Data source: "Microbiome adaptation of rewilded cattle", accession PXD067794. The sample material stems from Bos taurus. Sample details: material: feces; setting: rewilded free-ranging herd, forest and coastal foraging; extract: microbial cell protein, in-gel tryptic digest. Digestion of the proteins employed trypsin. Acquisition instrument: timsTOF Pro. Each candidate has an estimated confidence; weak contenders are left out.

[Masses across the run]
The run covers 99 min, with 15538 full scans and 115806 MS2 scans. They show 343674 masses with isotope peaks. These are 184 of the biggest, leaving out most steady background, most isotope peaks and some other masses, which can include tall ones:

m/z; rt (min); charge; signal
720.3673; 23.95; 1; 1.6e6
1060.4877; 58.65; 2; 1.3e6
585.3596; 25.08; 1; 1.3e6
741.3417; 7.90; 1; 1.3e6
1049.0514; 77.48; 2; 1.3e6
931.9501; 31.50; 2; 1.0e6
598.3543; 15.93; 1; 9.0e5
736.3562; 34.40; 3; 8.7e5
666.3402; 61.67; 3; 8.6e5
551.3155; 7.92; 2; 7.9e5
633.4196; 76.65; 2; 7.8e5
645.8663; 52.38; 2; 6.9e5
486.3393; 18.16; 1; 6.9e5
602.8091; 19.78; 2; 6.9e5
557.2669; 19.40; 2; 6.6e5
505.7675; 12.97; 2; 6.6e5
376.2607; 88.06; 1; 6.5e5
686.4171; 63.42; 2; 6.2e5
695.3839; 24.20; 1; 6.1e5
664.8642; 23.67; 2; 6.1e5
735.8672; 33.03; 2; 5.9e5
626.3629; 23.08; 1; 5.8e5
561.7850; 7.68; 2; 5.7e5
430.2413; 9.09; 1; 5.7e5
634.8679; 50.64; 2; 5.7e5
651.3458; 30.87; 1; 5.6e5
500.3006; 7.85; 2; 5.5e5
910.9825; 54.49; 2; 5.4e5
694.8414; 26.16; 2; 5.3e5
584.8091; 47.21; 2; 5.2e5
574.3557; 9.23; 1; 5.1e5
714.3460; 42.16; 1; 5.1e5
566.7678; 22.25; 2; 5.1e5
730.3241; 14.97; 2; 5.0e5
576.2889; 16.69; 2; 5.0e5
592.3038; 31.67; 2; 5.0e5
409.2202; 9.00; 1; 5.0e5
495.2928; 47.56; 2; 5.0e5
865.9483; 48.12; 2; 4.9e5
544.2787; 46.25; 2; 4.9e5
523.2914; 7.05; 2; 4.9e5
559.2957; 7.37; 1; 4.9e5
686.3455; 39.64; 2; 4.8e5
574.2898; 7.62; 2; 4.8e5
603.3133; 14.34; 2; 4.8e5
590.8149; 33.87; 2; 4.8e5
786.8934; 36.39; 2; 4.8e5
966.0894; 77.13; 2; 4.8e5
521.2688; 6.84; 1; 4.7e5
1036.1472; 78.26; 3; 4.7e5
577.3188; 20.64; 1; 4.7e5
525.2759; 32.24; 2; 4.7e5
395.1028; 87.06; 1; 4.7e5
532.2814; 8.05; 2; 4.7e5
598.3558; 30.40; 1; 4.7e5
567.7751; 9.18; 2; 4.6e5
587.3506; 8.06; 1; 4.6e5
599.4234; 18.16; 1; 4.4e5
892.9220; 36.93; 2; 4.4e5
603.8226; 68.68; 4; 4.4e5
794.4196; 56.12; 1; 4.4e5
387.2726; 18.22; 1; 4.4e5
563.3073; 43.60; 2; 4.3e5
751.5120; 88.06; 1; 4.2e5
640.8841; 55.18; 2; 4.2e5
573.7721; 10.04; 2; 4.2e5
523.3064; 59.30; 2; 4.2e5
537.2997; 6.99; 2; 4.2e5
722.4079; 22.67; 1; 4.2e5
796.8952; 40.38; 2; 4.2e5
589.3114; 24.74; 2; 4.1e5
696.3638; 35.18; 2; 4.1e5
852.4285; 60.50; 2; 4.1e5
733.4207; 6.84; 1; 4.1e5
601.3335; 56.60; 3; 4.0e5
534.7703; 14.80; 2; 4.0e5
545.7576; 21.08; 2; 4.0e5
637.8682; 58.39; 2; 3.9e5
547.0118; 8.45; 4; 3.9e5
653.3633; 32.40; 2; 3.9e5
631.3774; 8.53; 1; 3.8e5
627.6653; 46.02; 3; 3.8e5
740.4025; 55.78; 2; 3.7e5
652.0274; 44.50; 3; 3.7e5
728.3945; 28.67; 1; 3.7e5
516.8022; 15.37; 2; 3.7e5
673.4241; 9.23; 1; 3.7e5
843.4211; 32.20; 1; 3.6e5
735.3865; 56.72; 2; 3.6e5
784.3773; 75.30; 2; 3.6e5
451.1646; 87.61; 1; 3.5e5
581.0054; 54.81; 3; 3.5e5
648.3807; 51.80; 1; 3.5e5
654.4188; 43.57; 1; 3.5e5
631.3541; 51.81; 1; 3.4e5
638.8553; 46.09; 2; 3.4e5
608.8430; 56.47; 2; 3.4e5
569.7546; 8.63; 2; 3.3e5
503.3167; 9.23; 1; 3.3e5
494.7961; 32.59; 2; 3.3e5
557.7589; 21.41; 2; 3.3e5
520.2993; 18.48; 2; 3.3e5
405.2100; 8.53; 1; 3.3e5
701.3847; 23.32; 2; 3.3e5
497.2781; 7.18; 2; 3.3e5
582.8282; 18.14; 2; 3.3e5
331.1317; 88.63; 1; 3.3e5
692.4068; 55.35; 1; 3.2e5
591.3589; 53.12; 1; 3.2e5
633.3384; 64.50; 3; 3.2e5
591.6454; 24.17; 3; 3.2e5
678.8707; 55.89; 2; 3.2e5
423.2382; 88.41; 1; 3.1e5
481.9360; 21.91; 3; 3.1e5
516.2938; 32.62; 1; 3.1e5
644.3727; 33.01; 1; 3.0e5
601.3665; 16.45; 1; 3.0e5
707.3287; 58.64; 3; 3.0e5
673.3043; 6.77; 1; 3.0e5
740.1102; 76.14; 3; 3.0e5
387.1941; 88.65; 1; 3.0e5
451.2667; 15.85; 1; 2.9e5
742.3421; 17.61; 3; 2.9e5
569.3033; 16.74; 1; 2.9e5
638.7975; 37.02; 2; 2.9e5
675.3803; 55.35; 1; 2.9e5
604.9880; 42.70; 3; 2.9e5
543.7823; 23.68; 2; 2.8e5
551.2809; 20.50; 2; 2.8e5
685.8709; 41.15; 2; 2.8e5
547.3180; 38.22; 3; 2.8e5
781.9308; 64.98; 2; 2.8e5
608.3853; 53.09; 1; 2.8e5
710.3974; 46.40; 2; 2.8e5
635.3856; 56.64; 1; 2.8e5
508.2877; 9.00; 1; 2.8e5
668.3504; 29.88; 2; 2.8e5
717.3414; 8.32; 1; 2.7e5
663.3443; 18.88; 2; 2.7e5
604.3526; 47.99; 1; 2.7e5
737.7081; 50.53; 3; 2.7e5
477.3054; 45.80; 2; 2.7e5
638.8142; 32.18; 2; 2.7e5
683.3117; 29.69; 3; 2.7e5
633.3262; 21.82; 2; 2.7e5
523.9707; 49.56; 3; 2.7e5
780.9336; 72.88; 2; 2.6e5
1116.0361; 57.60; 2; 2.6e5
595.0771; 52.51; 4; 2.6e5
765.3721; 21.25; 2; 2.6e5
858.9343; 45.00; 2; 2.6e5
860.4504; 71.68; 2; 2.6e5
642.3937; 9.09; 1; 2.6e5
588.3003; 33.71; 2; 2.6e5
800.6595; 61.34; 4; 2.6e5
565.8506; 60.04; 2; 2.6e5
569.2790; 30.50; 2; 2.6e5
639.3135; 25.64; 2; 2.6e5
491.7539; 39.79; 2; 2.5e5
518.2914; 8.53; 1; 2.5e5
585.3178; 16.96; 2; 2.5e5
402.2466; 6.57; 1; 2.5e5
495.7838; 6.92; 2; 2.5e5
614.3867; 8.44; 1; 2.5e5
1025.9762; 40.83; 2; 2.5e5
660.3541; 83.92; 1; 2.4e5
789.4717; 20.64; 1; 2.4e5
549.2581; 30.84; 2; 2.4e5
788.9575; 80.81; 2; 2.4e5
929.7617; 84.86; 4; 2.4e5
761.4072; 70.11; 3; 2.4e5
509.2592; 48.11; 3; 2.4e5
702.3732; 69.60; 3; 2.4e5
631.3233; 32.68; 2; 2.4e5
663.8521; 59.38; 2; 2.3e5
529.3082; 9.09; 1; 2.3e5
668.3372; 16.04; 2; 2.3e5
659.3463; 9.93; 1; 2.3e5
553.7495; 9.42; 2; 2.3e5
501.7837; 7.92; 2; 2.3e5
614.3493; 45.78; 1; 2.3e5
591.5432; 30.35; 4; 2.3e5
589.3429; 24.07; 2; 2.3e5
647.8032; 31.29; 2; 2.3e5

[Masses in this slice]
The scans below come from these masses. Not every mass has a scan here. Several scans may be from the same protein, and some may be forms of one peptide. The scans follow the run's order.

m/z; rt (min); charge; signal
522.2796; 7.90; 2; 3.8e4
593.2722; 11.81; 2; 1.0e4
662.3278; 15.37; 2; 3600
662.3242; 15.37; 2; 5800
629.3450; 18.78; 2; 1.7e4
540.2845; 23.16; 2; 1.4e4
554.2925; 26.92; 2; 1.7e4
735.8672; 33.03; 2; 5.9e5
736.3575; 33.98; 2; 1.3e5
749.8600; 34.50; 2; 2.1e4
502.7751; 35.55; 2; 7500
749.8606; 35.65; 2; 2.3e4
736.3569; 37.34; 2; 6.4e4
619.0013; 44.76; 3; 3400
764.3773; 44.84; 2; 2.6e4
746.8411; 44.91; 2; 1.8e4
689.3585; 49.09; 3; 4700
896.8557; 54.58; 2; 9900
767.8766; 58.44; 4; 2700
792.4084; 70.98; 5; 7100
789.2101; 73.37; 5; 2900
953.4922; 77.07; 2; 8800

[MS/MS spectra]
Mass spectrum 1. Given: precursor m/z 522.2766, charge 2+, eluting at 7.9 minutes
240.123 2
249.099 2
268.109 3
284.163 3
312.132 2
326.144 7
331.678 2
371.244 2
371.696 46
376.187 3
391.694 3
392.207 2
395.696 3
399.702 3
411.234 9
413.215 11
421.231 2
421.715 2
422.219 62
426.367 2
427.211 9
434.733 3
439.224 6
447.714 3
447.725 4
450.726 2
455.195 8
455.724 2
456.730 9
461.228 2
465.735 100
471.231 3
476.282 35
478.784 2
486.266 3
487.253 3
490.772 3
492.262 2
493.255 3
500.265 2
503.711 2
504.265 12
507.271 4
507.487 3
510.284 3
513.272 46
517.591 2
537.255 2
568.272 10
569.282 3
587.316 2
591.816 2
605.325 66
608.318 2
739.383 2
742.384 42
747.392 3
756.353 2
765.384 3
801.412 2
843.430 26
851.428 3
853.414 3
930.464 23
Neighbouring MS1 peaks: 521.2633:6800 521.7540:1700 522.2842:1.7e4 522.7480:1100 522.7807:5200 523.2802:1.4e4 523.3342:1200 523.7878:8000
Suggested sequence: ISTHESTIR
Chance of being right: 99%
Lower-ranked matches: none
Protein: Fibrinogen gamma chain (FGG, F1MGU7)
Fragment annotation: 284.163 -> b(3)-H2O; 326.144 -> internal STH; 371.244 -> y(3)-H2O; 371.696 -> y(6)^2+; 413.215 -> y(7)-H2O^2+; 422.219 -> y(7)^2+; 456.730 -> y(8)-H2O^2+; 465.735 -> y(8)^2+; 476.282 -> y(4); 513.272 -> p-H2O^2+; 568.272 -> b(5); 587.316 -> y(5)-H2O; 605.325 -> y(5); 742.384 -> y(6); 756.353 -> b(7); 843.430 -> y(7); 851.428 -> b(8)-H2O; 930.464 -> y(8)

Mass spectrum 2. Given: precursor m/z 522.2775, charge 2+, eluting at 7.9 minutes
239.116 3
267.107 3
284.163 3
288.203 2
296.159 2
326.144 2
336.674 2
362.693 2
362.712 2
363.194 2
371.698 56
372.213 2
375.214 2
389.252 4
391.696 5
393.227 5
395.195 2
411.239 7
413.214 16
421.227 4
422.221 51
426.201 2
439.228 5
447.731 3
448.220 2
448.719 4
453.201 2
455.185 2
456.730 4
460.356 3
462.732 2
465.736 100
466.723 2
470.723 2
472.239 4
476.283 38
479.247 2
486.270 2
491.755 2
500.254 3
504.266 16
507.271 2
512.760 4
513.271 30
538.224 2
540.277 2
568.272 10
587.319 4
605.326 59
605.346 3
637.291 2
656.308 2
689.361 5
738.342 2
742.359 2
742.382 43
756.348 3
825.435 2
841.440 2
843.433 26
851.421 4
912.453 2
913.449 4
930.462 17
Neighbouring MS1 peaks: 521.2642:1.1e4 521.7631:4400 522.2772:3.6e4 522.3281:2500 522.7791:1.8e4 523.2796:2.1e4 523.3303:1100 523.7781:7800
Same precursor as scan 1 and at about the same time. Recurring here: scan 1's y(4), y(5), y(6), y(6)^2+, y(7), y(7)^2+, y(8) and y(8)^2+.
Suggested sequence: ISTHESTIR
Chance of being right: 99%
Lower-ranked matches: none
Protein: Fibrinogen gamma chain (FGG, F1MGU7)
Fragment annotation: 239.116 -> internal TH; 267.107 -> internal HE; 284.163 -> b(3)-H2O; 288.203 -> y(2); 326.144 -> internal STH; 362.693 -> y(6)-H2O^2+; 371.698 -> y(6)^2+; 389.252 -> y(3); 413.214 -> y(7)-H2O^2+; 421.227 -> b(4)-H2O; 422.221 -> y(7)^2+; 439.228 -> b(4); 455.185 -> internal STHE; 456.730 -> y(8)-H2O^2+; 465.736 -> y(8)^2+; 476.283 -> y(4); 513.271 -> p-H2O^2+; 540.277 -> a(5); 568.272 -> b(5); 587.319 -> y(5)-H2O; 605.326 -> y(5); 637.291 -> b(6)-H2O; 738.342 -> b(7)-H2O; 742.382 -> y(6); 756.348 -> b(7); 825.435 -> y(7)-H2O; 843.433 -> y(7); 851.421 -> b(8)-H2O; 912.453 -> y(8)-H2O; 913.449 -> y(8)-NH3; 930.462 -> y(8)

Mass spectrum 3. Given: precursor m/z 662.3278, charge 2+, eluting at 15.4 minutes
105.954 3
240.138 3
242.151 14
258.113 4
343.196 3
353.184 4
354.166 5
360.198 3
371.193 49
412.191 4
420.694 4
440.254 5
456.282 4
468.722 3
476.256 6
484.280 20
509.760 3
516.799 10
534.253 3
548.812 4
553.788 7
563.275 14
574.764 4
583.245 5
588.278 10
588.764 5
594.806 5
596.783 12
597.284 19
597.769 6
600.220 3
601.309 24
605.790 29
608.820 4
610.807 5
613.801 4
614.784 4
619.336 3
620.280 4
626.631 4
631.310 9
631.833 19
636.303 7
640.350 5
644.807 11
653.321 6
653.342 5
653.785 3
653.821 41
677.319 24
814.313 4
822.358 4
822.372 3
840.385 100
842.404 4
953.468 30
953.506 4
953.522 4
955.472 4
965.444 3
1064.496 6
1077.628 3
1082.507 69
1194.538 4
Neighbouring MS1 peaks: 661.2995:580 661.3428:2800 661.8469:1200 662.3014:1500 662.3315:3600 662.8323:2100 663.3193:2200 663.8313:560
Suggested sequence: LQEIYNSNSQK
Chance of being right: 99%
Lower-ranked matches: none
Protein: Fibrinogen gamma chain (FGG, F1MGU7)
Fragment annotation: 242.151 -> b(2); 343.196 -> a(3); 353.184 -> b(3)-H2O; 354.166 -> b(3)-NH3; 371.193 -> b(3); 412.191 -> y(7)-NH3^2+; 420.694 -> y(7)^2+; 456.282 -> a(4); 468.722 -> y(8)-NH3^2+; 484.280 -> b(4); 534.253 -> internal QEIY; 563.275 -> y(5); 596.783 -> y(10)-H2O^2+; 597.284 -> y(10)-NH3^2+; 605.790 -> y(10)^2+; 653.321 -> p-H2O^2+; 653.821 -> p-NH3^2+; 677.319 -> y(6); 822.372 -> y(7)-H2O; 840.385 -> y(7); 953.468 -> y(8); 1064.496 -> y(9)-H2O; 1082.507 -> y(9)

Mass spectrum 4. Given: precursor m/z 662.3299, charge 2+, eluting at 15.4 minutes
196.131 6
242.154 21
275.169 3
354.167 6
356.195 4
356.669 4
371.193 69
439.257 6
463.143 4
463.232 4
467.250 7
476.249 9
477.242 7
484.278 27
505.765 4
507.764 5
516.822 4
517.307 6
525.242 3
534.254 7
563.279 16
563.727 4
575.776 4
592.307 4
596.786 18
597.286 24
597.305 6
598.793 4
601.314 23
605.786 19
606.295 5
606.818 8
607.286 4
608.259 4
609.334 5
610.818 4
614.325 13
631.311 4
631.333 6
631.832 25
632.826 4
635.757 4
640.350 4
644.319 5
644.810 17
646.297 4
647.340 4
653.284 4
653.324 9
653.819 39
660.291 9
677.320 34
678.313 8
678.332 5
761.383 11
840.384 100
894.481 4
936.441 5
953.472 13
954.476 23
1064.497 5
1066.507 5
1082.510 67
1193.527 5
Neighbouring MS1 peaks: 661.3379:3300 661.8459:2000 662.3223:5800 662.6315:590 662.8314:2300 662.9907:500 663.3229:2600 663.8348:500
Same precursor as scan 3 and at about the same time. Recurring here: that scan's b(3), b(4), y(5), y(6), y(7), y(8), y(9) and y(10)^2+.
Suggested sequence: LQEIYNSNSQK
Chance of being right: 99%
Lower-ranked matches: none
Protein: Fibrinogen gamma chain (FGG, F1MGU7)
Fragment annotation: 242.154 -> b(2); 275.169 -> y(2); 354.167 -> b(3)-NH3; 371.193 -> b(3); 467.250 -> b(4)-NH3; 476.249 -> y(4); 477.242 -> y(8)^2+; 484.278 -> b(4); 534.254 -> internal QEIY; 563.279 -> y(5); 596.786 -> y(10)-H2O^2+; 597.286 -> y(10)-H2O^2+ isotope; 605.786 -> y(10)^2+; 647.340 -> b(5); 653.324 -> p-H2O^2+; 653.819 -> p-NH3^2+; 660.291 -> y(6)-NH3; 677.320 -> y(6); 761.383 -> b(6); 840.384 -> y(7); 936.441 -> y(8)-NH3; 953.472 -> y(8); 1064.497 -> y(9)-H2O; 1082.510 -> y(9); 1193.527 -> y(10)-NH3

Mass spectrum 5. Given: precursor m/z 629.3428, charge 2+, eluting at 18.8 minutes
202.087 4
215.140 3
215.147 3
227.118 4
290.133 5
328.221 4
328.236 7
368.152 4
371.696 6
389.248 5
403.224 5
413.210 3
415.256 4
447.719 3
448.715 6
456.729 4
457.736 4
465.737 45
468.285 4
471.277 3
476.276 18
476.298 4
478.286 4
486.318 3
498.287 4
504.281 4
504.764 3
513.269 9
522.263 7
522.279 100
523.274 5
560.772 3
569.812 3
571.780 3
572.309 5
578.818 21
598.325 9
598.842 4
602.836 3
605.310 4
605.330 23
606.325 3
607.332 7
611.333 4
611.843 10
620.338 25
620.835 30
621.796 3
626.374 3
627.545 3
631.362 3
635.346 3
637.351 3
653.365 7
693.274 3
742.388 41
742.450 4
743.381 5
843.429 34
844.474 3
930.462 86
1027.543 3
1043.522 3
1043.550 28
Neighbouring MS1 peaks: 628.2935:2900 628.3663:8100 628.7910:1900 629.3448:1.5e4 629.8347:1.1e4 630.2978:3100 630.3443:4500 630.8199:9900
Relative to scan 2, this peptide measures about 214.13 Da heavier. The peaks in common include scan 2's y(3), y(4), y(5), y(6), y(6)^2+, y(7), y(8) and y(8)^2+. Shifted by that mass: scan 2's b(4) to 653.365 (b(6) here).
Suggested sequence: TLISTHESTIR
Chance of being right: 99%
Lower-ranked matches: none
Protein: Fibrinogen gamma chain (FGG, F1MGU7)
Fragment annotation: 215.140 -> b(2); 328.221 -> b(3); 371.696 -> y(6)^2+; 389.248 -> y(3); 413.210 -> y(7)-H2O^2+; 415.256 -> b(4); 456.729 -> y(8)-H2O^2+; 465.737 -> y(8)^2+; 476.276 -> y(4); 498.287 -> b(5)-H2O; 513.269 -> y(9)-H2O^2+; 522.279 -> y(9)^2+; 569.812 -> y(10)-H2O^2+; 578.818 -> y(10)^2+; 605.330 -> y(5); 620.338 -> p-H2O^2+; 620.835 -> p-NH3^2+; 635.346 -> b(6)-H2O; 653.365 -> b(6); 742.388 -> y(6); 843.429 -> y(7); 930.462 -> y(8); 1043.550 -> y(9)

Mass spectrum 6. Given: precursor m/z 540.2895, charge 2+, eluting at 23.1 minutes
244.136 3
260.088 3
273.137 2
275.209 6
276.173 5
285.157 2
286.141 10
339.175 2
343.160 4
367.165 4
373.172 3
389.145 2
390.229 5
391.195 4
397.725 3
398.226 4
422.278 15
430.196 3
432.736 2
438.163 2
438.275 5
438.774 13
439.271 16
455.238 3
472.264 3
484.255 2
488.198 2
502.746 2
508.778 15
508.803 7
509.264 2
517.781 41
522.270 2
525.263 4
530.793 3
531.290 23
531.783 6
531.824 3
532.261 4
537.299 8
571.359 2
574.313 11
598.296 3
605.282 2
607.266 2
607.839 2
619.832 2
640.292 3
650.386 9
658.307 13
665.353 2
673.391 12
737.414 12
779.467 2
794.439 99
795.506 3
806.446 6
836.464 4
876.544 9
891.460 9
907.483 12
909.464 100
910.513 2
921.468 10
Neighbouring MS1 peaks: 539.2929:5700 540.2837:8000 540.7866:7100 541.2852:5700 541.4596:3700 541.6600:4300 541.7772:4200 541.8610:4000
Suggested sequence: [Carbamidomethyl]-LDGSLDFKK
Chance of being right: 85%
Lower-ranked matches: none
Protein: Fibrinogen gamma chain (FGG, F1MGU7)
Fragment annotation: 260.088 -> internal DGS; 275.209 -> y(2); 276.173 -> internal FK; 286.141 -> b(2); 343.160 -> b(3); 373.172 -> internal DGSL; 397.725 -> y(7)^2+; 422.278 -> y(3); 430.196 -> b(4); 455.238 -> y(8)^2+; 525.263 -> b(5)-H2O; 531.290 -> p-H2O^2+; 531.783 -> p-NH3^2+; 537.299 -> y(4); 640.292 -> b(6)-H2O; 650.386 -> y(5); 658.307 -> b(6); 737.414 -> y(6); 794.439 -> y(7); 891.460 -> y(8)-H2O; 909.464 -> y(8)

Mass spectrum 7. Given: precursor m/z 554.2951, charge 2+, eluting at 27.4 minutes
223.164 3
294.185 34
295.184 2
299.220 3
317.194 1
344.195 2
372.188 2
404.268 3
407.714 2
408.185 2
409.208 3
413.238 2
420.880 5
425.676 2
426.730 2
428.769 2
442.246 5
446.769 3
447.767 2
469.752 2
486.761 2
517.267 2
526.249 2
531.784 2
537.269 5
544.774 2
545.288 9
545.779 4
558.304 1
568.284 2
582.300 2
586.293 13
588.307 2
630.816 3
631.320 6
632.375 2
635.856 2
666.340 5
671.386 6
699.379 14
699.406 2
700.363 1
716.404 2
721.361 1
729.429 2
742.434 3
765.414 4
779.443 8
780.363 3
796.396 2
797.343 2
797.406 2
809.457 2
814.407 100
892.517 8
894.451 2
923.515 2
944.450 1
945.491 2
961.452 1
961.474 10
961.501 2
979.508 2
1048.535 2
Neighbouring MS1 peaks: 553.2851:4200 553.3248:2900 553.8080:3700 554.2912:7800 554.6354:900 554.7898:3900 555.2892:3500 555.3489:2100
Suggested sequence: [Carbamidomethyl]-RLDGSLDFK
Chance of being right: 85%
Lower-ranked matches: none
Protein: Fibrinogen gamma chain (FGG, F1MGU7)
Fragment annotation: 294.185 -> y(2); 299.220 -> a(2); 407.714 -> b(7)^2+; 409.208 -> y(3); 442.246 -> b(3); 545.288 -> p-H2O^2+; 545.779 -> p-NH3^2+; 558.304 -> a(5); 568.284 -> b(5)-H2O; 586.293 -> b(5); 666.340 -> y(6); 671.386 -> a(6); 699.379 -> b(6); 796.396 -> b(7)-H2O; 797.406 -> b(7)-H2O isotope; 814.407 -> b(7); 894.451 -> y(8); 944.450 -> b(8)-NH3; 961.474 -> b(8)

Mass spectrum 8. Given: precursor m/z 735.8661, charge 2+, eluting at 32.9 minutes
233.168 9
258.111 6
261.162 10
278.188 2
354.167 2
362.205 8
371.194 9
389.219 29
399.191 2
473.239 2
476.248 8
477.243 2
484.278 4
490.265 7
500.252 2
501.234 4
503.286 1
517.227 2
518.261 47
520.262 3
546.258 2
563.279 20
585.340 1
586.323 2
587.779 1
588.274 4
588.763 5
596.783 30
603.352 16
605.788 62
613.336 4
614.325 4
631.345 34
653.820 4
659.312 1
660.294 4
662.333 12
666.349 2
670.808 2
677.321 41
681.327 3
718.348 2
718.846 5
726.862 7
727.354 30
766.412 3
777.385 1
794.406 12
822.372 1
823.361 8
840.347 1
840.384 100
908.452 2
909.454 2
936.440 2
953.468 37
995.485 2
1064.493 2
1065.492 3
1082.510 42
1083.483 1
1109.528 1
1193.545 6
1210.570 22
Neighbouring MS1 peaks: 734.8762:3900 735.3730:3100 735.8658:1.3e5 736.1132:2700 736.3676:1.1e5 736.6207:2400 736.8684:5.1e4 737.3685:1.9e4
Against scan 4, the neutral mass is about 147.07 Da heavier. Recurring here: scan 4's y(4), y(5), y(6), y(7), y(8), y(8)^2+, y(9) and y(10)^2+. Moved by the same mass: scan 4's b(2) to 389.219 (b(3) here), b(3) to 518.261 (b(4) here), b(4) to 631.345 (b(5) here), b(5) to 794.406 (b(6) here), b(6) to 908.452 (b(7) here).
Suggested sequence: FLQEIYNSNSQK
Chance of being right: 99%
Lower-ranked matches: none
Protein: Fibrinogen gamma chain (FGG, F1MGU7)
Fragment annotation: 233.168 -> a(2); 258.111 -> internal QE; 261.162 -> b(2); 362.205 -> y(3); 371.194 -> internal LQE; 389.219 -> b(3); 476.248 -> y(4); 477.243 -> y(8)^2+; 484.278 -> internal LQEI; 490.265 -> a(4); 500.252 -> b(4)-H2O; 501.234 -> b(4)-NH3; 518.261 -> b(4); 546.258 -> y(5)-NH3; 563.279 -> y(5); 596.783 -> y(10)-H2O^2+; 603.352 -> a(5); 605.788 -> y(10)^2+; 613.336 -> b(5)-H2O; 614.325 -> b(5)-NH3; 631.345 -> b(5); 653.820 -> y(11)-NH3^2+; 659.312 -> y(6)-H2O; 660.294 -> y(6)-NH3; 662.333 -> y(11)^2+; 677.321 -> y(6); 726.862 -> p-H2O^2+; 727.354 -> p-NH3^2+; 766.412 -> a(6); 777.385 -> b(6)-NH3; 794.406 -> b(6); 822.372 -> y(7)-H2O; 823.361 -> y(7)-NH3; 840.384 -> y(7); 908.452 -> b(7); 936.440 -> y(8)-NH3; 953.468 -> y(8); 995.485 -> b(8); 1064.493 -> y(9)-H2O; 1065.492 -> y(9)-NH3; 1082.510 -> y(9); 1109.528 -> b(9); 1193.545 -> y(10)-NH3; 1210.570 -> y(10)

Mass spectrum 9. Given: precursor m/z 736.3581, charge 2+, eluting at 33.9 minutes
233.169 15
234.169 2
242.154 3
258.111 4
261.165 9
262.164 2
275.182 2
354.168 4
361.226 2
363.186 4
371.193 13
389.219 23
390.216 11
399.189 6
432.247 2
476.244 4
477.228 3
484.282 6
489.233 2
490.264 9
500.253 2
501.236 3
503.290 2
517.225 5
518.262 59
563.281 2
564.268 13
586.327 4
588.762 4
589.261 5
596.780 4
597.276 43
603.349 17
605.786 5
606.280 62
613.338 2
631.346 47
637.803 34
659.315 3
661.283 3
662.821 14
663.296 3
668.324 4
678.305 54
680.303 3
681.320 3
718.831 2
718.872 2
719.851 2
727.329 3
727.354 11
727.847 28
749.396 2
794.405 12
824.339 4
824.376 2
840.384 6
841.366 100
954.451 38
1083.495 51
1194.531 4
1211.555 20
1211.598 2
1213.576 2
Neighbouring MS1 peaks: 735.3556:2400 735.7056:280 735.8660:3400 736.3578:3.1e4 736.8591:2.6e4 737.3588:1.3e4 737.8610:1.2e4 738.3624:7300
Relative to scan 8, this peptide measures about 0.98 Da heavier. Shared peaks include scan 8's b(3), b(4), b(5) and b(6). Moved by the same mass: scan 8's y(3) to 363.186, y(4) to 477.228, y(5) to 564.268, y(6) to 678.305, y(7) to 841.366.
Suggested sequence: FLQEIYNSNSQ[Deamidated]K
Chance of being right: 95%
Lower-ranked matches: none
Protein: Fibrinogen gamma chain (FGG, F1MGU7)
Fragment annotation: 233.169 -> a(2); 258.111 -> internal QE; 361.226 -> a(3); 363.186 -> y(3); 371.193 -> internal LQE; 389.219 -> b(3); 477.228 -> y(4); 490.264 -> a(4); 500.253 -> b(4)-H2O; 501.236 -> b(4)-NH3; 518.262 -> b(4); 564.268 -> y(5); 597.276 -> y(10)-H2O^2+; 603.349 -> a(5); 606.280 -> y(10)^2+; 613.338 -> b(5)-H2O; 631.346 -> b(5); 661.283 -> y(6)-NH3; 662.821 -> y(11)^2+; 678.305 -> y(6); 727.354 -> p-H2O^2+; 727.847 -> p-NH3^2+; 794.405 -> b(6); 824.339 -> y(7)-NH3; 841.366 -> y(7); 954.451 -> y(8); 1083.495 -> y(9); 1194.531 -> y(10)-NH3; 1211.555 -> y(10)

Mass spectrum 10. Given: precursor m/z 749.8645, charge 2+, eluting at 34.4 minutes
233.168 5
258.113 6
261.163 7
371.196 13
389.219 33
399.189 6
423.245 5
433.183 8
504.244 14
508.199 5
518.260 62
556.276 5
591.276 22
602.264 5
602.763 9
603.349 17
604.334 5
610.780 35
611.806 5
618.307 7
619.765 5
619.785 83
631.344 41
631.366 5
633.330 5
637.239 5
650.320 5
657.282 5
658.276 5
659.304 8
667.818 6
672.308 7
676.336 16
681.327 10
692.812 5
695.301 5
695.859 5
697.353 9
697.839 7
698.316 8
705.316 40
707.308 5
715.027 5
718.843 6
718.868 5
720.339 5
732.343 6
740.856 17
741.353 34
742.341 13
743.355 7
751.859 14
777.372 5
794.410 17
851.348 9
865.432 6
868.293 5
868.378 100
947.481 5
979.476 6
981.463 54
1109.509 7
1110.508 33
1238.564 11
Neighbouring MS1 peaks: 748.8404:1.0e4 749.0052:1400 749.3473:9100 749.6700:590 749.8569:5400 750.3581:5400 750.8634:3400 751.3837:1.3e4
Compared with scan 8, the neutral mass is about 28.00 Da heavier. The peaks in common include that scan's b(2), b(3), b(4), b(5) and b(6). Moved by the same mass: that scan's y(4) to 504.244, y(5) to 591.276, y(6) to 705.316, y(7) to 868.378, y(8) to 981.463.
Suggested sequence: FLQEIYNSNS[Formyl]QK
Chance of being right: 80%
Lower-ranked matches: FLQEIYNS[Formyl]NSQK [5%]
These differ only in where the modification sits.
Protein: Fibrinogen gamma chain (FGG, F1MGU7)
Fragment annotation for the first candidate: 233.168 -> a(2); 261.163 -> b(2); 389.219 -> b(3); 504.244 -> y(4); 518.260 -> b(4); 591.276 -> y(5); 603.349 -> a(5); 610.780 -> y(10)-H2O^2+; 619.785 -> y(10)^2+; 631.344 -> b(5); 667.818 -> y(11)-NH3^2+; 676.336 -> y(11)^2+; 705.316 -> y(6); 740.856 -> p-H2O^2+; 741.353 -> p-NH3^2+; 777.372 -> b(6)-NH3; 794.410 -> b(6); 851.348 -> y(7)-NH3; 868.378 -> y(7); 981.463 -> y(8); 1110.508 -> y(9); 1238.564 -> y(10)

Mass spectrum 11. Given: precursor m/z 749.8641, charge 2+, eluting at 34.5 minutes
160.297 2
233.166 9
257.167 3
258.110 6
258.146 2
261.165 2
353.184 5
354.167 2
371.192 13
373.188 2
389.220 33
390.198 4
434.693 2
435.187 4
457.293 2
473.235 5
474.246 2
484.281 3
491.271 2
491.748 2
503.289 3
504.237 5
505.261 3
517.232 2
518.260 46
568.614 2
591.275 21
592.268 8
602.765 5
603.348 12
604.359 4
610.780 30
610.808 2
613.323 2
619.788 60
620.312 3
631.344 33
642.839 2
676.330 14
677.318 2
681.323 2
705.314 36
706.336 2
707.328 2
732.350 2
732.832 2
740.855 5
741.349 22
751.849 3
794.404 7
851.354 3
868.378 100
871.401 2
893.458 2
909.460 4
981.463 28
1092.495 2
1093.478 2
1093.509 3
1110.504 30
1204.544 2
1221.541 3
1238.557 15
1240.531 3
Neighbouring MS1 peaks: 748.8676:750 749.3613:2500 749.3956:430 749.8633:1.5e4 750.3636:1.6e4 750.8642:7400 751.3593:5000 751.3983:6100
Compared with scan 8, this peptide measures about 28.00 Da heavier. Shared peaks include that scan's b(3), b(4), b(5) and b(6). Moved by the same mass: scan 8's y(3) to 390.198, y(4) to 504.237, y(5) to 591.275, y(6) to 705.314, y(7) to 868.378.
Suggested sequence: FLQEIYNSNS[Formyl]QK
Chance of being right: 90%
Lower-ranked matches: none
Protein: Fibrinogen gamma chain (FGG, F1MGU7)
Fragment annotation: 233.166 -> a(2); 258.110 -> internal QE; 258.146 -> y(2)-NH3; 353.184 -> internal LQE-H2O; 371.192 -> internal LQE; 389.220 -> b(3); 390.198 -> y(3); 434.693 -> y(7)^2+; 504.237 -> y(4); 518.260 -> b(4); 591.275 -> y(5); 603.348 -> a(5); 610.780 -> y(10)-H2O^2+; 619.788 -> y(10)^2+; 631.344 -> b(5); 676.330 -> y(11)^2+; 705.314 -> y(6); 740.855 -> p-H2O^2+; 741.349 -> p-NH3^2+; 794.404 -> b(6); 851.354 -> y(7)-NH3; 868.378 -> y(7); 981.463 -> y(8); 1092.495 -> b(9)-NH3; 1093.478 -> y(9)-NH3; 1110.504 -> y(9); 1221.541 -> y(10)-NH3; 1238.557 -> y(10)

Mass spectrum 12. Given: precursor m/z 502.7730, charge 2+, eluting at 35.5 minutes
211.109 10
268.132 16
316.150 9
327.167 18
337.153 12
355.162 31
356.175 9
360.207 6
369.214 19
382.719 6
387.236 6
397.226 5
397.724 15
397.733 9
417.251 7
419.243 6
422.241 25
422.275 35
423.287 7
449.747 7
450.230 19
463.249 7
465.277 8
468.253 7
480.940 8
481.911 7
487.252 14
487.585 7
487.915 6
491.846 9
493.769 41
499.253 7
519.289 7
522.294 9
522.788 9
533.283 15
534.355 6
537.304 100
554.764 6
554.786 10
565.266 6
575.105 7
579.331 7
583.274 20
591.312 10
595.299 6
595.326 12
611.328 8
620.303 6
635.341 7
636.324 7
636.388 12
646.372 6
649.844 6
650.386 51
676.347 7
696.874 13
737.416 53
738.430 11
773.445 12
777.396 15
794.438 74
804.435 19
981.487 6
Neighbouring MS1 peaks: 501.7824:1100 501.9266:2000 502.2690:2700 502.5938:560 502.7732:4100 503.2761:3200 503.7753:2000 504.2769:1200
Compared with scan 6, this peptide measures about 75.03 Da lighter. The peaks in common include scan 6's y(3), y(4), y(5), y(6), y(7) and y(7)^2+. Moved by the same mass: that scan's b(2) to 211.109, b(3) to 268.132, b(4) to 355.162, b(6) to 583.274.
Suggested sequence: LD[Dehydrated]GSLDFKK
Chance of being right: 85%
Lower-ranked matches: none
Protein: Fibrinogen gamma chain (FGG, F1MGU7)
Fragment annotation: 211.109 -> b(2); 268.132 -> b(3); 316.150 -> internal SLD; 327.167 -> a(4); 337.153 -> b(4)-H2O; 355.162 -> b(4); 360.207 -> y(6)-H2O^2+; 369.214 -> y(6)^2+; 397.724 -> y(7)^2+; 422.275 -> y(3); 450.230 -> b(5)-H2O; 468.253 -> b(5); 493.769 -> p-H2O^2+; 519.289 -> y(4)-H2O; 537.304 -> y(4); 565.266 -> b(6)-H2O; 583.274 -> b(6); 650.386 -> y(5); 737.416 -> y(6); 794.438 -> y(7)

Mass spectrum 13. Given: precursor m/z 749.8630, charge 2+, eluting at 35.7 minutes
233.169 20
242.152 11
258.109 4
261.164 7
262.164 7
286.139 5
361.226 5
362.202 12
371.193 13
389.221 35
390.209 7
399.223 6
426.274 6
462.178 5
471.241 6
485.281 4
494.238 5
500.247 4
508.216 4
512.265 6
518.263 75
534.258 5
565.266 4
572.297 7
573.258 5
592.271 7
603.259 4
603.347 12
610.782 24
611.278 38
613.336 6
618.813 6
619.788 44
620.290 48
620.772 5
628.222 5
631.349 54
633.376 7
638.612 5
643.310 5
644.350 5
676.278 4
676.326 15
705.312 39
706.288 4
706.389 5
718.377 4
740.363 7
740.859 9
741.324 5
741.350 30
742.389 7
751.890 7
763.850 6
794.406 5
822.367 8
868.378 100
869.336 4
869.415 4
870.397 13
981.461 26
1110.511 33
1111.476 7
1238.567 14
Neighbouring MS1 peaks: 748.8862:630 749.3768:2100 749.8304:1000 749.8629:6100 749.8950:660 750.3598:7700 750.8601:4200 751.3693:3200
The same precursor as scan 11. A modification may sit on another residue here, which would move the fragments between the two sites. The peaks in common include scan 11's b(6), y(6), y(7), y(8), y(9), y(10), y(10)^2+ and y(11)^2+.
Suggested sequence: FLQEIYNS[Formyl]NSQK
Chance of being right: 80%
Lower-ranked matches: none
Protein: Fibrinogen gamma chain (FGG, F1MGU7), if the peptide is right
Fragment annotation: 233.169 -> a(2); 242.152 -> internal LQ; 258.109 -> internal QE; 261.164 -> b(2); 361.226 -> a(3); 362.202 -> y(3); 371.193 -> internal LQE; 389.221 -> b(3); 500.247 -> b(4)-H2O; 518.263 -> b(4); 534.258 -> internal QEIY; 573.258 -> y(5)-H2O; 603.347 -> a(5); 610.782 -> y(10)-H2O^2+; 611.278 -> y(10)-NH3^2+; 613.336 -> b(5)-H2O; 619.788 -> y(10)^2+; 620.290 -> y(10)^2+ isotope; 631.349 -> b(5); 676.326 -> y(11)^2+; 705.312 -> y(6); 740.859 -> p-H2O^2+; 741.350 -> p-NH3^2+; 794.406 -> b(6); 868.378 -> y(7); 981.461 -> y(8); 1110.511 -> y(9); 1238.567 -> y(10)

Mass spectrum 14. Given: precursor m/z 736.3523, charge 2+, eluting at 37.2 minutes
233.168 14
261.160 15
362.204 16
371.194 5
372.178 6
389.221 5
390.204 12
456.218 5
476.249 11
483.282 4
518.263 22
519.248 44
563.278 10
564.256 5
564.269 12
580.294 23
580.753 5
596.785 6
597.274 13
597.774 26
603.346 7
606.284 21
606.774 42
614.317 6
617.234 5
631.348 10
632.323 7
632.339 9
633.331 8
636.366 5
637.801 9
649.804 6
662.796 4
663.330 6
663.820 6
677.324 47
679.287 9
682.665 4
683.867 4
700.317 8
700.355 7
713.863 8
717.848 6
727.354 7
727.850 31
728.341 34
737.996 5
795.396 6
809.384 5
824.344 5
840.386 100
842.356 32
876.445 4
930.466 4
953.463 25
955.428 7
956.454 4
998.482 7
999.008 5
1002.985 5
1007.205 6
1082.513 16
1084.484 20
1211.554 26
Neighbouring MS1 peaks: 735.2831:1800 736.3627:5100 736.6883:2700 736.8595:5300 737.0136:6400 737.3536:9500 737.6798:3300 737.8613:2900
Compared with scan 8, the neutral mass is about 0.97 Da heavier. The peaks in common include that scan's b(2), y(3), y(4), y(5), y(6), y(7), y(8) and y(9). Shifted by that mass, divided by the ion's charge: scan 8's b(5) to 632.323, b(6) to 795.396, y(10) to 1211.554, y(10)^2+ to 606.284.
Suggested sequence: FLQ[Deamidated]EIYNSNSQK
Chance of being right: 99%
Lower-ranked matches: none
Protein: Fibrinogen gamma chain (FGG, F1MGU7)
Fragment annotation: 233.168 -> a(2); 261.160 -> b(2); 362.204 -> y(3); 372.178 -> internal LQ[Deamidated]E; 390.204 -> b(3); 476.249 -> y(4); 519.248 -> b(4); 563.278 -> y(5); 597.274 -> y(10)-H2O^2+; 597.774 -> y(10)-NH3^2+; 606.284 -> y(10)^2+; 614.317 -> b(5)-H2O; 632.323 -> b(5); 677.324 -> y(6); 727.354 -> p-H2O^2+; 727.850 -> p-NH3^2+; 795.396 -> b(6); 840.386 -> y(7); 953.463 -> y(8); 1082.513 -> y(9); 1211.554 -> y(10)

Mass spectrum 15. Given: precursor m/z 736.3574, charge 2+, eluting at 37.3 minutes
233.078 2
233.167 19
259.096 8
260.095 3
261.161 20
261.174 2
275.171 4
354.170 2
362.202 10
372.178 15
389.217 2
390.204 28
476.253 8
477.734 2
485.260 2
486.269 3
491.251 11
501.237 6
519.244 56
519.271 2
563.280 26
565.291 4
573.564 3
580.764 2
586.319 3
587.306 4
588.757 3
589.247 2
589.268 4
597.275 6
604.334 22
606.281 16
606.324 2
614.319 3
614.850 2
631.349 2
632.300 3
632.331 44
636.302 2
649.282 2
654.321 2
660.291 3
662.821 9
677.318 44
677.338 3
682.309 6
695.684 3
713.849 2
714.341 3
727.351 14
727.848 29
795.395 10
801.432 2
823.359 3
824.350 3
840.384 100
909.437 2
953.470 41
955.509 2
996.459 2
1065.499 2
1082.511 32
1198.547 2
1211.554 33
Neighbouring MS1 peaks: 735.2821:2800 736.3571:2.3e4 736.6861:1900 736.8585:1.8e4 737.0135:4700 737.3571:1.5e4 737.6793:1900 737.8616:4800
The same precursor as scan 9, but 3 min later. A modification may sit on another residue here, which would move the fragments between the two sites. The peaks in common include that scan's y(10), y(10)^2+ and y(11)^2+.
Suggested sequence: FLQ[Deamidated]EIYNSNSQK
Chance of being right: 99%
Lower-ranked matches: none
Protein: Fibrinogen gamma chain (FGG, F1MGU7)
Fragment annotation: 233.167 -> a(2); 261.161 -> b(2); 275.171 -> y(2); 362.202 -> y(3); 372.178 -> internal LQ[Deamidated]E; 390.204 -> b(3); 476.253 -> y(4); 485.260 -> internal LQ[Deamidated]EI; 491.251 -> a(4); 501.237 -> b(4)-H2O; 519.244 -> b(4); 563.280 -> y(5); 597.275 -> y(10)-H2O^2+; 604.334 -> a(5); 606.281 -> y(10)^2+; 614.319 -> b(5)-H2O; 632.331 -> b(5); 654.321 -> y(11)-NH3^2+; 660.291 -> y(6)-NH3; 662.821 -> y(11)^2+; 677.318 -> y(6); 727.351 -> p-H2O^2+; 727.848 -> p-NH3^2+; 795.395 -> b(6); 823.359 -> y(7)-NH3; 840.384 -> y(7); 909.437 -> b(7); 953.470 -> y(8); 996.459 -> b(8); 1065.499 -> y(9)-NH3; 1082.511 -> y(9); 1211.554 -> y(10)

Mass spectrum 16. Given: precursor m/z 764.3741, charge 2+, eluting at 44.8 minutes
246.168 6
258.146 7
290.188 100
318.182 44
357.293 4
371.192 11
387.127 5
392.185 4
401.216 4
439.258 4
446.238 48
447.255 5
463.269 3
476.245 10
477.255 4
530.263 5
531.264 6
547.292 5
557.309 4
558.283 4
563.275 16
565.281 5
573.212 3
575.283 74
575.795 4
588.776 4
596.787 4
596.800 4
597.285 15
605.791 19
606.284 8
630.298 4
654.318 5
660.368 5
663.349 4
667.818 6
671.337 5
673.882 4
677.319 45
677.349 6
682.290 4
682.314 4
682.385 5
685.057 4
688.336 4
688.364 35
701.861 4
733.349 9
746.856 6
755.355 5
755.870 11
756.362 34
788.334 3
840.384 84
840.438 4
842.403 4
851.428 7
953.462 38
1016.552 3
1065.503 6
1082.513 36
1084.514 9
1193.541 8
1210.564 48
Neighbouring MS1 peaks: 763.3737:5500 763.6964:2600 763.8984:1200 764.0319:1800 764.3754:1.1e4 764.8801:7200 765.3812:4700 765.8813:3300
Compared with scan 8, this peptide measures about 57.02 Da heavier. Recurring here: that scan's y(4), y(5), y(6), y(7), y(8), y(9), y(10) and y(10)^2+. Shifted by that mass: that scan's b(2) to 318.182, b(3) to 446.238, b(4) to 575.283, b(5) to 688.364, b(6) to 851.428.
Suggested sequence: [Carbamidomethyl]-FLQEIYNSNSQK
Chance of being right: 70%
Lower-ranked matches: none
Protein: Fibrinogen gamma chain (FGG, F1MGU7), if the peptide is right
Fragment annotation: 258.146 -> y(2)-NH3; 290.188 -> a(2); 318.182 -> b(2); 371.192 -> internal LQE; 446.238 -> b(3); 476.245 -> y(4); 563.275 -> y(5); 575.283 -> b(4); 596.787 -> y(10)-H2O^2+; 605.791 -> y(10)^2+; 660.368 -> a(5); 671.337 -> b(5)-NH3; 677.319 -> y(6); 688.364 -> b(5); 755.870 -> p-NH3^2+; 840.384 -> y(7); 851.428 -> b(6); 953.462 -> y(8); 1082.513 -> y(9); 1193.541 -> y(10)-NH3; 1210.564 -> y(10)

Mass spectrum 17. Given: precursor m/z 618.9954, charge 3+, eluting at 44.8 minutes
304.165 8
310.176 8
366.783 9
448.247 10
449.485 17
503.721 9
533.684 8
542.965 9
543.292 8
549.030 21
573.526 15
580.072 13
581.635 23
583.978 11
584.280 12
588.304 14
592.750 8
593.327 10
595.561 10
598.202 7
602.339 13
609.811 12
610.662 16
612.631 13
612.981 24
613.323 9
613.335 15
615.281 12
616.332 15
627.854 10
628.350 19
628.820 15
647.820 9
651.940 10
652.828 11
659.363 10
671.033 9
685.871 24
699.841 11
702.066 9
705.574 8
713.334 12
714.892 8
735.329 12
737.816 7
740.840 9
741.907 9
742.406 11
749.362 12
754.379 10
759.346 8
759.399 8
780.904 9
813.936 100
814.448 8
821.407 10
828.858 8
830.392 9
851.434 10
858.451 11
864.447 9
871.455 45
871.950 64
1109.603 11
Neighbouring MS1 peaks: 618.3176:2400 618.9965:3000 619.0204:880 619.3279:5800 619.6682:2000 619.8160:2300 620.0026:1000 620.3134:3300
Suggested sequence: LDGSLDFKKNWIQYK
Chance of being right: 99%
Lower-ranked matches: none
Protein: Fibrinogen gamma chain (FGG, F1MGU7)
Fragment annotation: 310.176 -> y(2); 612.981 -> p-H2O^3+; 613.323 -> p-NH3^3+; 627.854 -> y(9)^2+; 652.828 -> b(11)^2+; 741.907 -> y(11)^2+; 742.406 -> y(11)^2+ isotope; 813.936 -> y(13)^2+; 851.434 -> y(6); 858.451 -> b(8)-H2O; 871.455 -> y(14)^2+; 871.950 -> y(14)^2+ isotope

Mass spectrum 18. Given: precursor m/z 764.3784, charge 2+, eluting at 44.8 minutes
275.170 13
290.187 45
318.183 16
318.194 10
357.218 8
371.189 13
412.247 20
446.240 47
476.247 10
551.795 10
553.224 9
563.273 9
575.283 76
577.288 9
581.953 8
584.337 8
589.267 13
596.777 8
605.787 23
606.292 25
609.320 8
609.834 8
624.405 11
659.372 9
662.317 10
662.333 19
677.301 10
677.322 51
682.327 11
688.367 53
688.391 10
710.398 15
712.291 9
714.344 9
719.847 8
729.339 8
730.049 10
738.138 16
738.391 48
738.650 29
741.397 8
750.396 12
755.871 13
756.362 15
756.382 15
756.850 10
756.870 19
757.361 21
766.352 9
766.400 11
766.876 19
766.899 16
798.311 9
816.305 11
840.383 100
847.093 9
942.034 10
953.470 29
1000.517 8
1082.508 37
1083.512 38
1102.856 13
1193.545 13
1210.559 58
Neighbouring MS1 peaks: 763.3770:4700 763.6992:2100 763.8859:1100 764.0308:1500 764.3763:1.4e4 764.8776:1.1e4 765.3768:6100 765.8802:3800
Compared with scan 8, this peptide measures about 57.02 Da heavier. Recurring here: scan 8's y(5), y(6), y(7), y(8), y(9), y(10), y(10)^2+ and y(11)^2+. Moved by the same mass: that scan's b(2) to 318.183, b(3) to 446.240, b(4) to 575.283, b(5) to 688.367.
Suggested sequence: [Carbamidomethyl]-FLQEIYNSNSQK
Chance of being right: 90%
Lower-ranked matches: none
Protein: Fibrinogen gamma chain (FGG, F1MGU7)
Fragment annotation: 275.170 -> y(2); 290.187 -> a(2); 318.183 -> b(2); 446.240 -> b(3); 476.247 -> y(4); 563.273 -> y(5); 575.283 -> b(4); 596.777 -> y(10)-H2O^2+; 605.787 -> y(10)^2+; 606.292 -> y(10)^2+ isotope; 662.333 -> y(11)^2+; 677.322 -> y(6); 688.367 -> b(5); 755.871 -> p-NH3^2+; 840.383 -> y(7); 953.470 -> y(8); 1082.508 -> y(9); 1083.512 -> y(9) isotope; 1193.545 -> y(10)-NH3; 1210.559 -> y(10)

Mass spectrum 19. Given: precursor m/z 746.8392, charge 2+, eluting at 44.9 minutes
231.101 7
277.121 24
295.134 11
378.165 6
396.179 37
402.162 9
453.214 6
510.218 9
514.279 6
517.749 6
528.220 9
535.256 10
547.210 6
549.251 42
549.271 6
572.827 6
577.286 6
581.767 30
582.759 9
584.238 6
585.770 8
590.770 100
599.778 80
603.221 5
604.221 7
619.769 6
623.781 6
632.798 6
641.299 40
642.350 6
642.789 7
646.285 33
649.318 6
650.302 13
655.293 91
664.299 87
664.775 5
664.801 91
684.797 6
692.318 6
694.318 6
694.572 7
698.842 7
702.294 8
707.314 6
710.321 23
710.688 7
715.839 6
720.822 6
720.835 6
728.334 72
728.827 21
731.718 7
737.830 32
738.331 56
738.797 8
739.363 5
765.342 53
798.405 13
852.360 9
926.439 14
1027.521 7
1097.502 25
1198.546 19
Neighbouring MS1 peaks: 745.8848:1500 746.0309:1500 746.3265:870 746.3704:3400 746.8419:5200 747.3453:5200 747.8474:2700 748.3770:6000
Suggested sequence: EGFGHLSPTGNTEF
Chance of being right: 99%
Lower-ranked matches: none
Protein: Fibrinogen gamma chain (FGG, F1MGU7)
Fragment annotation: 277.121 -> y(2)-H2O; 295.134 -> y(2); 378.165 -> y(3)-H2O; 396.179 -> y(3); 402.162 -> internal GNTE; 510.218 -> y(4); 528.220 -> b(5); 549.251 -> b(11)^2+; 590.770 -> b(12)-H2O^2+; 599.778 -> b(12)^2+; 641.299 -> b(6); 655.293 -> b(13)-H2O^2+; 664.299 -> b(13)^2+; 664.801 -> b(13)^2+ isotope; 710.321 -> b(7)-H2O; 728.334 -> b(7); 737.830 -> p-H2O^2+; 738.331 -> p-NH3^2+; 765.342 -> y(7); 852.360 -> y(8); 926.439 -> b(9); 1097.502 -> b(11); 1198.546 -> b(12)

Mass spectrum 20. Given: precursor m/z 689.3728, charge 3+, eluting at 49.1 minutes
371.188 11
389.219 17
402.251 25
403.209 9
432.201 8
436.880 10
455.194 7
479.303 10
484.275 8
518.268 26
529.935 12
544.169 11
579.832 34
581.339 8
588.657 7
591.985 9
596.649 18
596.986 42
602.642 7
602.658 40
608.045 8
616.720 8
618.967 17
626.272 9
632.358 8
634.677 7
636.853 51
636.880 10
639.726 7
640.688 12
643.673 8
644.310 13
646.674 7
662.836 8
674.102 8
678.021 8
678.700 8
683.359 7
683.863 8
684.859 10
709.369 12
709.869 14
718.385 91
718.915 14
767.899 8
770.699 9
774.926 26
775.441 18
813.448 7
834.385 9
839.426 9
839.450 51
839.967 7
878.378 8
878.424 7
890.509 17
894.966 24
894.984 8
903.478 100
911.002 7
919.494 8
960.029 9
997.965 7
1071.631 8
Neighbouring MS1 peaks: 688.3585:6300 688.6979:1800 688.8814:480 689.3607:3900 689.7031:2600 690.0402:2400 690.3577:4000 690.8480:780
Compared with scan 8, the neutral mass is about 595.38 Da heavier. Shared peaks include that scan's b(3) and b(4). Shifted by that mass, divided by the ion's charge: scan 8's y(4) to 1071.631 (y(9) here), y(8)^2+ to 774.926 (y(13)^2+ here), y(10)^2+ to 903.478 (y(15)^2+ here), y(11)^2+ to 960.029 (y(16)^2+ here).
Suggested sequence: FLQEIYNSNSQKIVNLR
Chance of being right: 99%
Lower-ranked matches: none
Protein: Fibrinogen gamma chain (FGG, F1MGU7)
Fragment annotation: 389.219 -> b(3); 402.251 -> y(3); 479.303 -> y(8)^2+; 484.275 -> internal LQEI; 518.268 -> b(4); 579.832 -> y(10)^2+; 602.658 -> y(15)^3+; 636.853 -> y(11)^2+; 683.359 -> p-H2O^3+; 709.369 -> y(12)-H2O^2+; 709.869 -> y(12)-NH3^2+; 718.385 -> y(12)^2+; 774.926 -> y(13)^2+; 839.450 -> y(14)^2+; 894.966 -> y(15)-NH3^2+; 903.478 -> y(15)^2+; 960.029 -> y(16)^2+; 1071.631 -> y(9)

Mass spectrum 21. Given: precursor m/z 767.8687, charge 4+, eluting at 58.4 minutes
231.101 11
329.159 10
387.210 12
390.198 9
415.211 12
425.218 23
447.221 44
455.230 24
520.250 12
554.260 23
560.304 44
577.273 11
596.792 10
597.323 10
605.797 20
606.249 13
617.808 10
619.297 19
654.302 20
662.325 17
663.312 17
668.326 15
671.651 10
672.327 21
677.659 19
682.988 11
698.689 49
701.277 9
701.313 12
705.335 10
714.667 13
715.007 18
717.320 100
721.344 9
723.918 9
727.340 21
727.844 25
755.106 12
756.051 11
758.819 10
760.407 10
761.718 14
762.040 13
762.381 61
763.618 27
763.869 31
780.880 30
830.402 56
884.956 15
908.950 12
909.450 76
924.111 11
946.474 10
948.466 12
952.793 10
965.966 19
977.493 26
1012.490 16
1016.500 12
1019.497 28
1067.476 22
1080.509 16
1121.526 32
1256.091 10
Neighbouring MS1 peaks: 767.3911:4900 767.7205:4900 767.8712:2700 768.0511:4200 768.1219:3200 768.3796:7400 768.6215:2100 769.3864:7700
Suggested sequence: NWIQYKEGFGHLSPTGNTEFW[Oxidation]LGNEK
Chance of being right: 40%
Lower-ranked matches: none
Protein: Fibrinogen gamma chain (FGG, F1MGU7), if the peptide is right
Fragment annotation: 390.198 -> y(3); 447.221 -> y(4); 455.230 -> y(7)^2+; 560.304 -> y(5); 677.659 -> b(18)^3+; 705.335 -> b(5); 762.381 -> y(6); 763.618 -> p-NH3^4+; 763.869 -> p-NH3^4+ isotope; 780.880 -> b(13)^2+; 909.450 -> y(7); 1016.500 -> y(18)-H2O^2+; 1019.497 -> b(8); 1080.509 -> b(19)^2+; 1121.526 -> y(9)-H2O

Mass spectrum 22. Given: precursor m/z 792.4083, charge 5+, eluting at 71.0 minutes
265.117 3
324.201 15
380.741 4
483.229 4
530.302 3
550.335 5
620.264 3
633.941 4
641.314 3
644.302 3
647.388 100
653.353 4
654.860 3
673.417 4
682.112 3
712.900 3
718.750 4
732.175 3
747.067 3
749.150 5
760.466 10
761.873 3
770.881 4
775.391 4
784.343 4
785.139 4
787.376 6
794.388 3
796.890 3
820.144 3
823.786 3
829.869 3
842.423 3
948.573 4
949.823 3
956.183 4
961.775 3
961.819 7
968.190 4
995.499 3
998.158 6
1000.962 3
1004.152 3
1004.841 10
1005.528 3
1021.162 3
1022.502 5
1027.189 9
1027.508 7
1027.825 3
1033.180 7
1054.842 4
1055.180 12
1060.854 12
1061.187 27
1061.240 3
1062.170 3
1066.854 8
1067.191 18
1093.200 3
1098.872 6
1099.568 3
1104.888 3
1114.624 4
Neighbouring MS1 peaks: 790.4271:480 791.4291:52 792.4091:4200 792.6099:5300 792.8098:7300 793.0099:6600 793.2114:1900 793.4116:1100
Suggested sequence: EGFGHLSPTGNTEFW[Oxidation]LGNEKIHLISTQSTIPYVLR
Chance of being right: 25%
Lower-ranked matches: none
Protein: Fibrinogen gamma chain (FGG, F1MGU7), if the peptide is right
Fragment annotation: 324.201 -> y(5)^2+; 380.741 -> y(6)^2+; 483.229 -> b(10)-H2O^2+; 530.302 -> y(9)-NH3^2+; 550.335 -> y(4); 641.314 -> b(6); 647.388 -> y(5); 760.466 -> y(6); 829.869 -> b(15)-H2O^2+; 1004.152 -> b(27)^3+; 1033.180 -> b(28)^3+; 1066.854 -> b(29)^3+; 1067.191 -> b(29)^3+ isotope

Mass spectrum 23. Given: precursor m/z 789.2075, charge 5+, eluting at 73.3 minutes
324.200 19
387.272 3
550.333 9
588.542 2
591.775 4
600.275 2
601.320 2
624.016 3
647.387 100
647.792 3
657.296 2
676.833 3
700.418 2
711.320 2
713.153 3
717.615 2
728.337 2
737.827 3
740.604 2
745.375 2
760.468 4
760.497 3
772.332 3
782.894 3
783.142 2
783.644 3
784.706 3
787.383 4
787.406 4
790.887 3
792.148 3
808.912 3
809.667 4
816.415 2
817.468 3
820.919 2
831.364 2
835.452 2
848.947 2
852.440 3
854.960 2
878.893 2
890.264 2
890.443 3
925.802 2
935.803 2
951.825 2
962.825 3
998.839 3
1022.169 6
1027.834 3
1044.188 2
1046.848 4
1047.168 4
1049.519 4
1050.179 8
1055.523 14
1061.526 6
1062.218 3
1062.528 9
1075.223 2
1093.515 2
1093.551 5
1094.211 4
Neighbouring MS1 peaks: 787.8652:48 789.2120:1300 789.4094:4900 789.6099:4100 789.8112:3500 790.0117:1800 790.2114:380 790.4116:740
Suggested sequence: EGFGHLSPTGNTEFWLGNEKIHLISTQSTIPYVLR
Chance of being right: 60%
Lower-ranked matches: none
Protein: Fibrinogen gamma chain (FGG, F1MGU7), if the peptide is right
Fragment annotation: 324.200 -> y(5)^2+; 387.272 -> y(3); 550.333 -> y(4); 647.387 -> y(5); 728.337 -> b(7); 737.827 -> b(14)^2+; 760.468 -> y(6); 878.893 -> b(16)-NH3^2+; 998.839 -> b(27)^3+; 1027.834 -> b(28)^3+; 1061.526 -> b(29)^3+

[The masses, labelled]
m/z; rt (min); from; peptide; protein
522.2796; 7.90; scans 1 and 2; ISTHESTIR; FGG
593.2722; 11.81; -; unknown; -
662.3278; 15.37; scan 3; LQEIYNSNSQK; FGG
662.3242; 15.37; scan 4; LQEIYNSNSQK; FGG
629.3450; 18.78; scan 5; TLISTHESTIR; FGG
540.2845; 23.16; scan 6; [Carbamidomethyl]-LDGSLDFKK; FGG
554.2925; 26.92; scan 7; [Carbamidomethyl]-RLDGSLDFK; FGG
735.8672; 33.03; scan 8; FLQEIYNSNSQK; FGG
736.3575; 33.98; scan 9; FLQEIYNSNSQ[Deamidated]K; FGG
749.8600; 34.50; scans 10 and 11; FLQEIYNSNS[Formyl]QK; FGG
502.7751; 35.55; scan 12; LD[Dehydrated]GSLDFKK; FGG
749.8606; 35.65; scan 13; FLQEIYNS[Formyl]NSQK (uncertain); FGG, if the peptide is right
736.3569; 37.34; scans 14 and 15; FLQ[Deamidated]EIYNSNSQK; FGG
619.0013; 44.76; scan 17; LDGSLDFKKNWIQYK; FGG
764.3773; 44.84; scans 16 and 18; [Carbamidomethyl]-FLQEIYNSNSQK; FGG
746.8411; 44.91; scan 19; EGFGHLSPTGNTEF; FGG
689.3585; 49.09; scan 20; FLQEIYNSNSQKIVNLR; FGG
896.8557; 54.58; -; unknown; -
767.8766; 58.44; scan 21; NWIQYKEGFGHLSPTGNTEFW[Oxidation]LGNEK (only a guess); FGG, if the peptide is right
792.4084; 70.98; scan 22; EGFGHLSPTGNTEFW[Oxidation]LGNEKIHLISTQSTIPYVLR (only a guess); FGG, if the peptide is right
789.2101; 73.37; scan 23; EGFGHLSPTGNTEFWLGNEKIHLISTQSTIPYVLR (uncertain); FGG, if the peptide is right
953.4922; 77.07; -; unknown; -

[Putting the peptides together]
- Scans 1, 2, 3, 4, 5, 6, 7, 8, 9, 10, 11, 12, 14, 15, 17, 18, 19 and 20: 9 peptides of Fibrinogen gamma chain (FGG, F1MGU7). These scans cover residues 122-149 and 221-250 of its 443 residues. Scans 13, 16, 21, 22 and 23 may belong here too.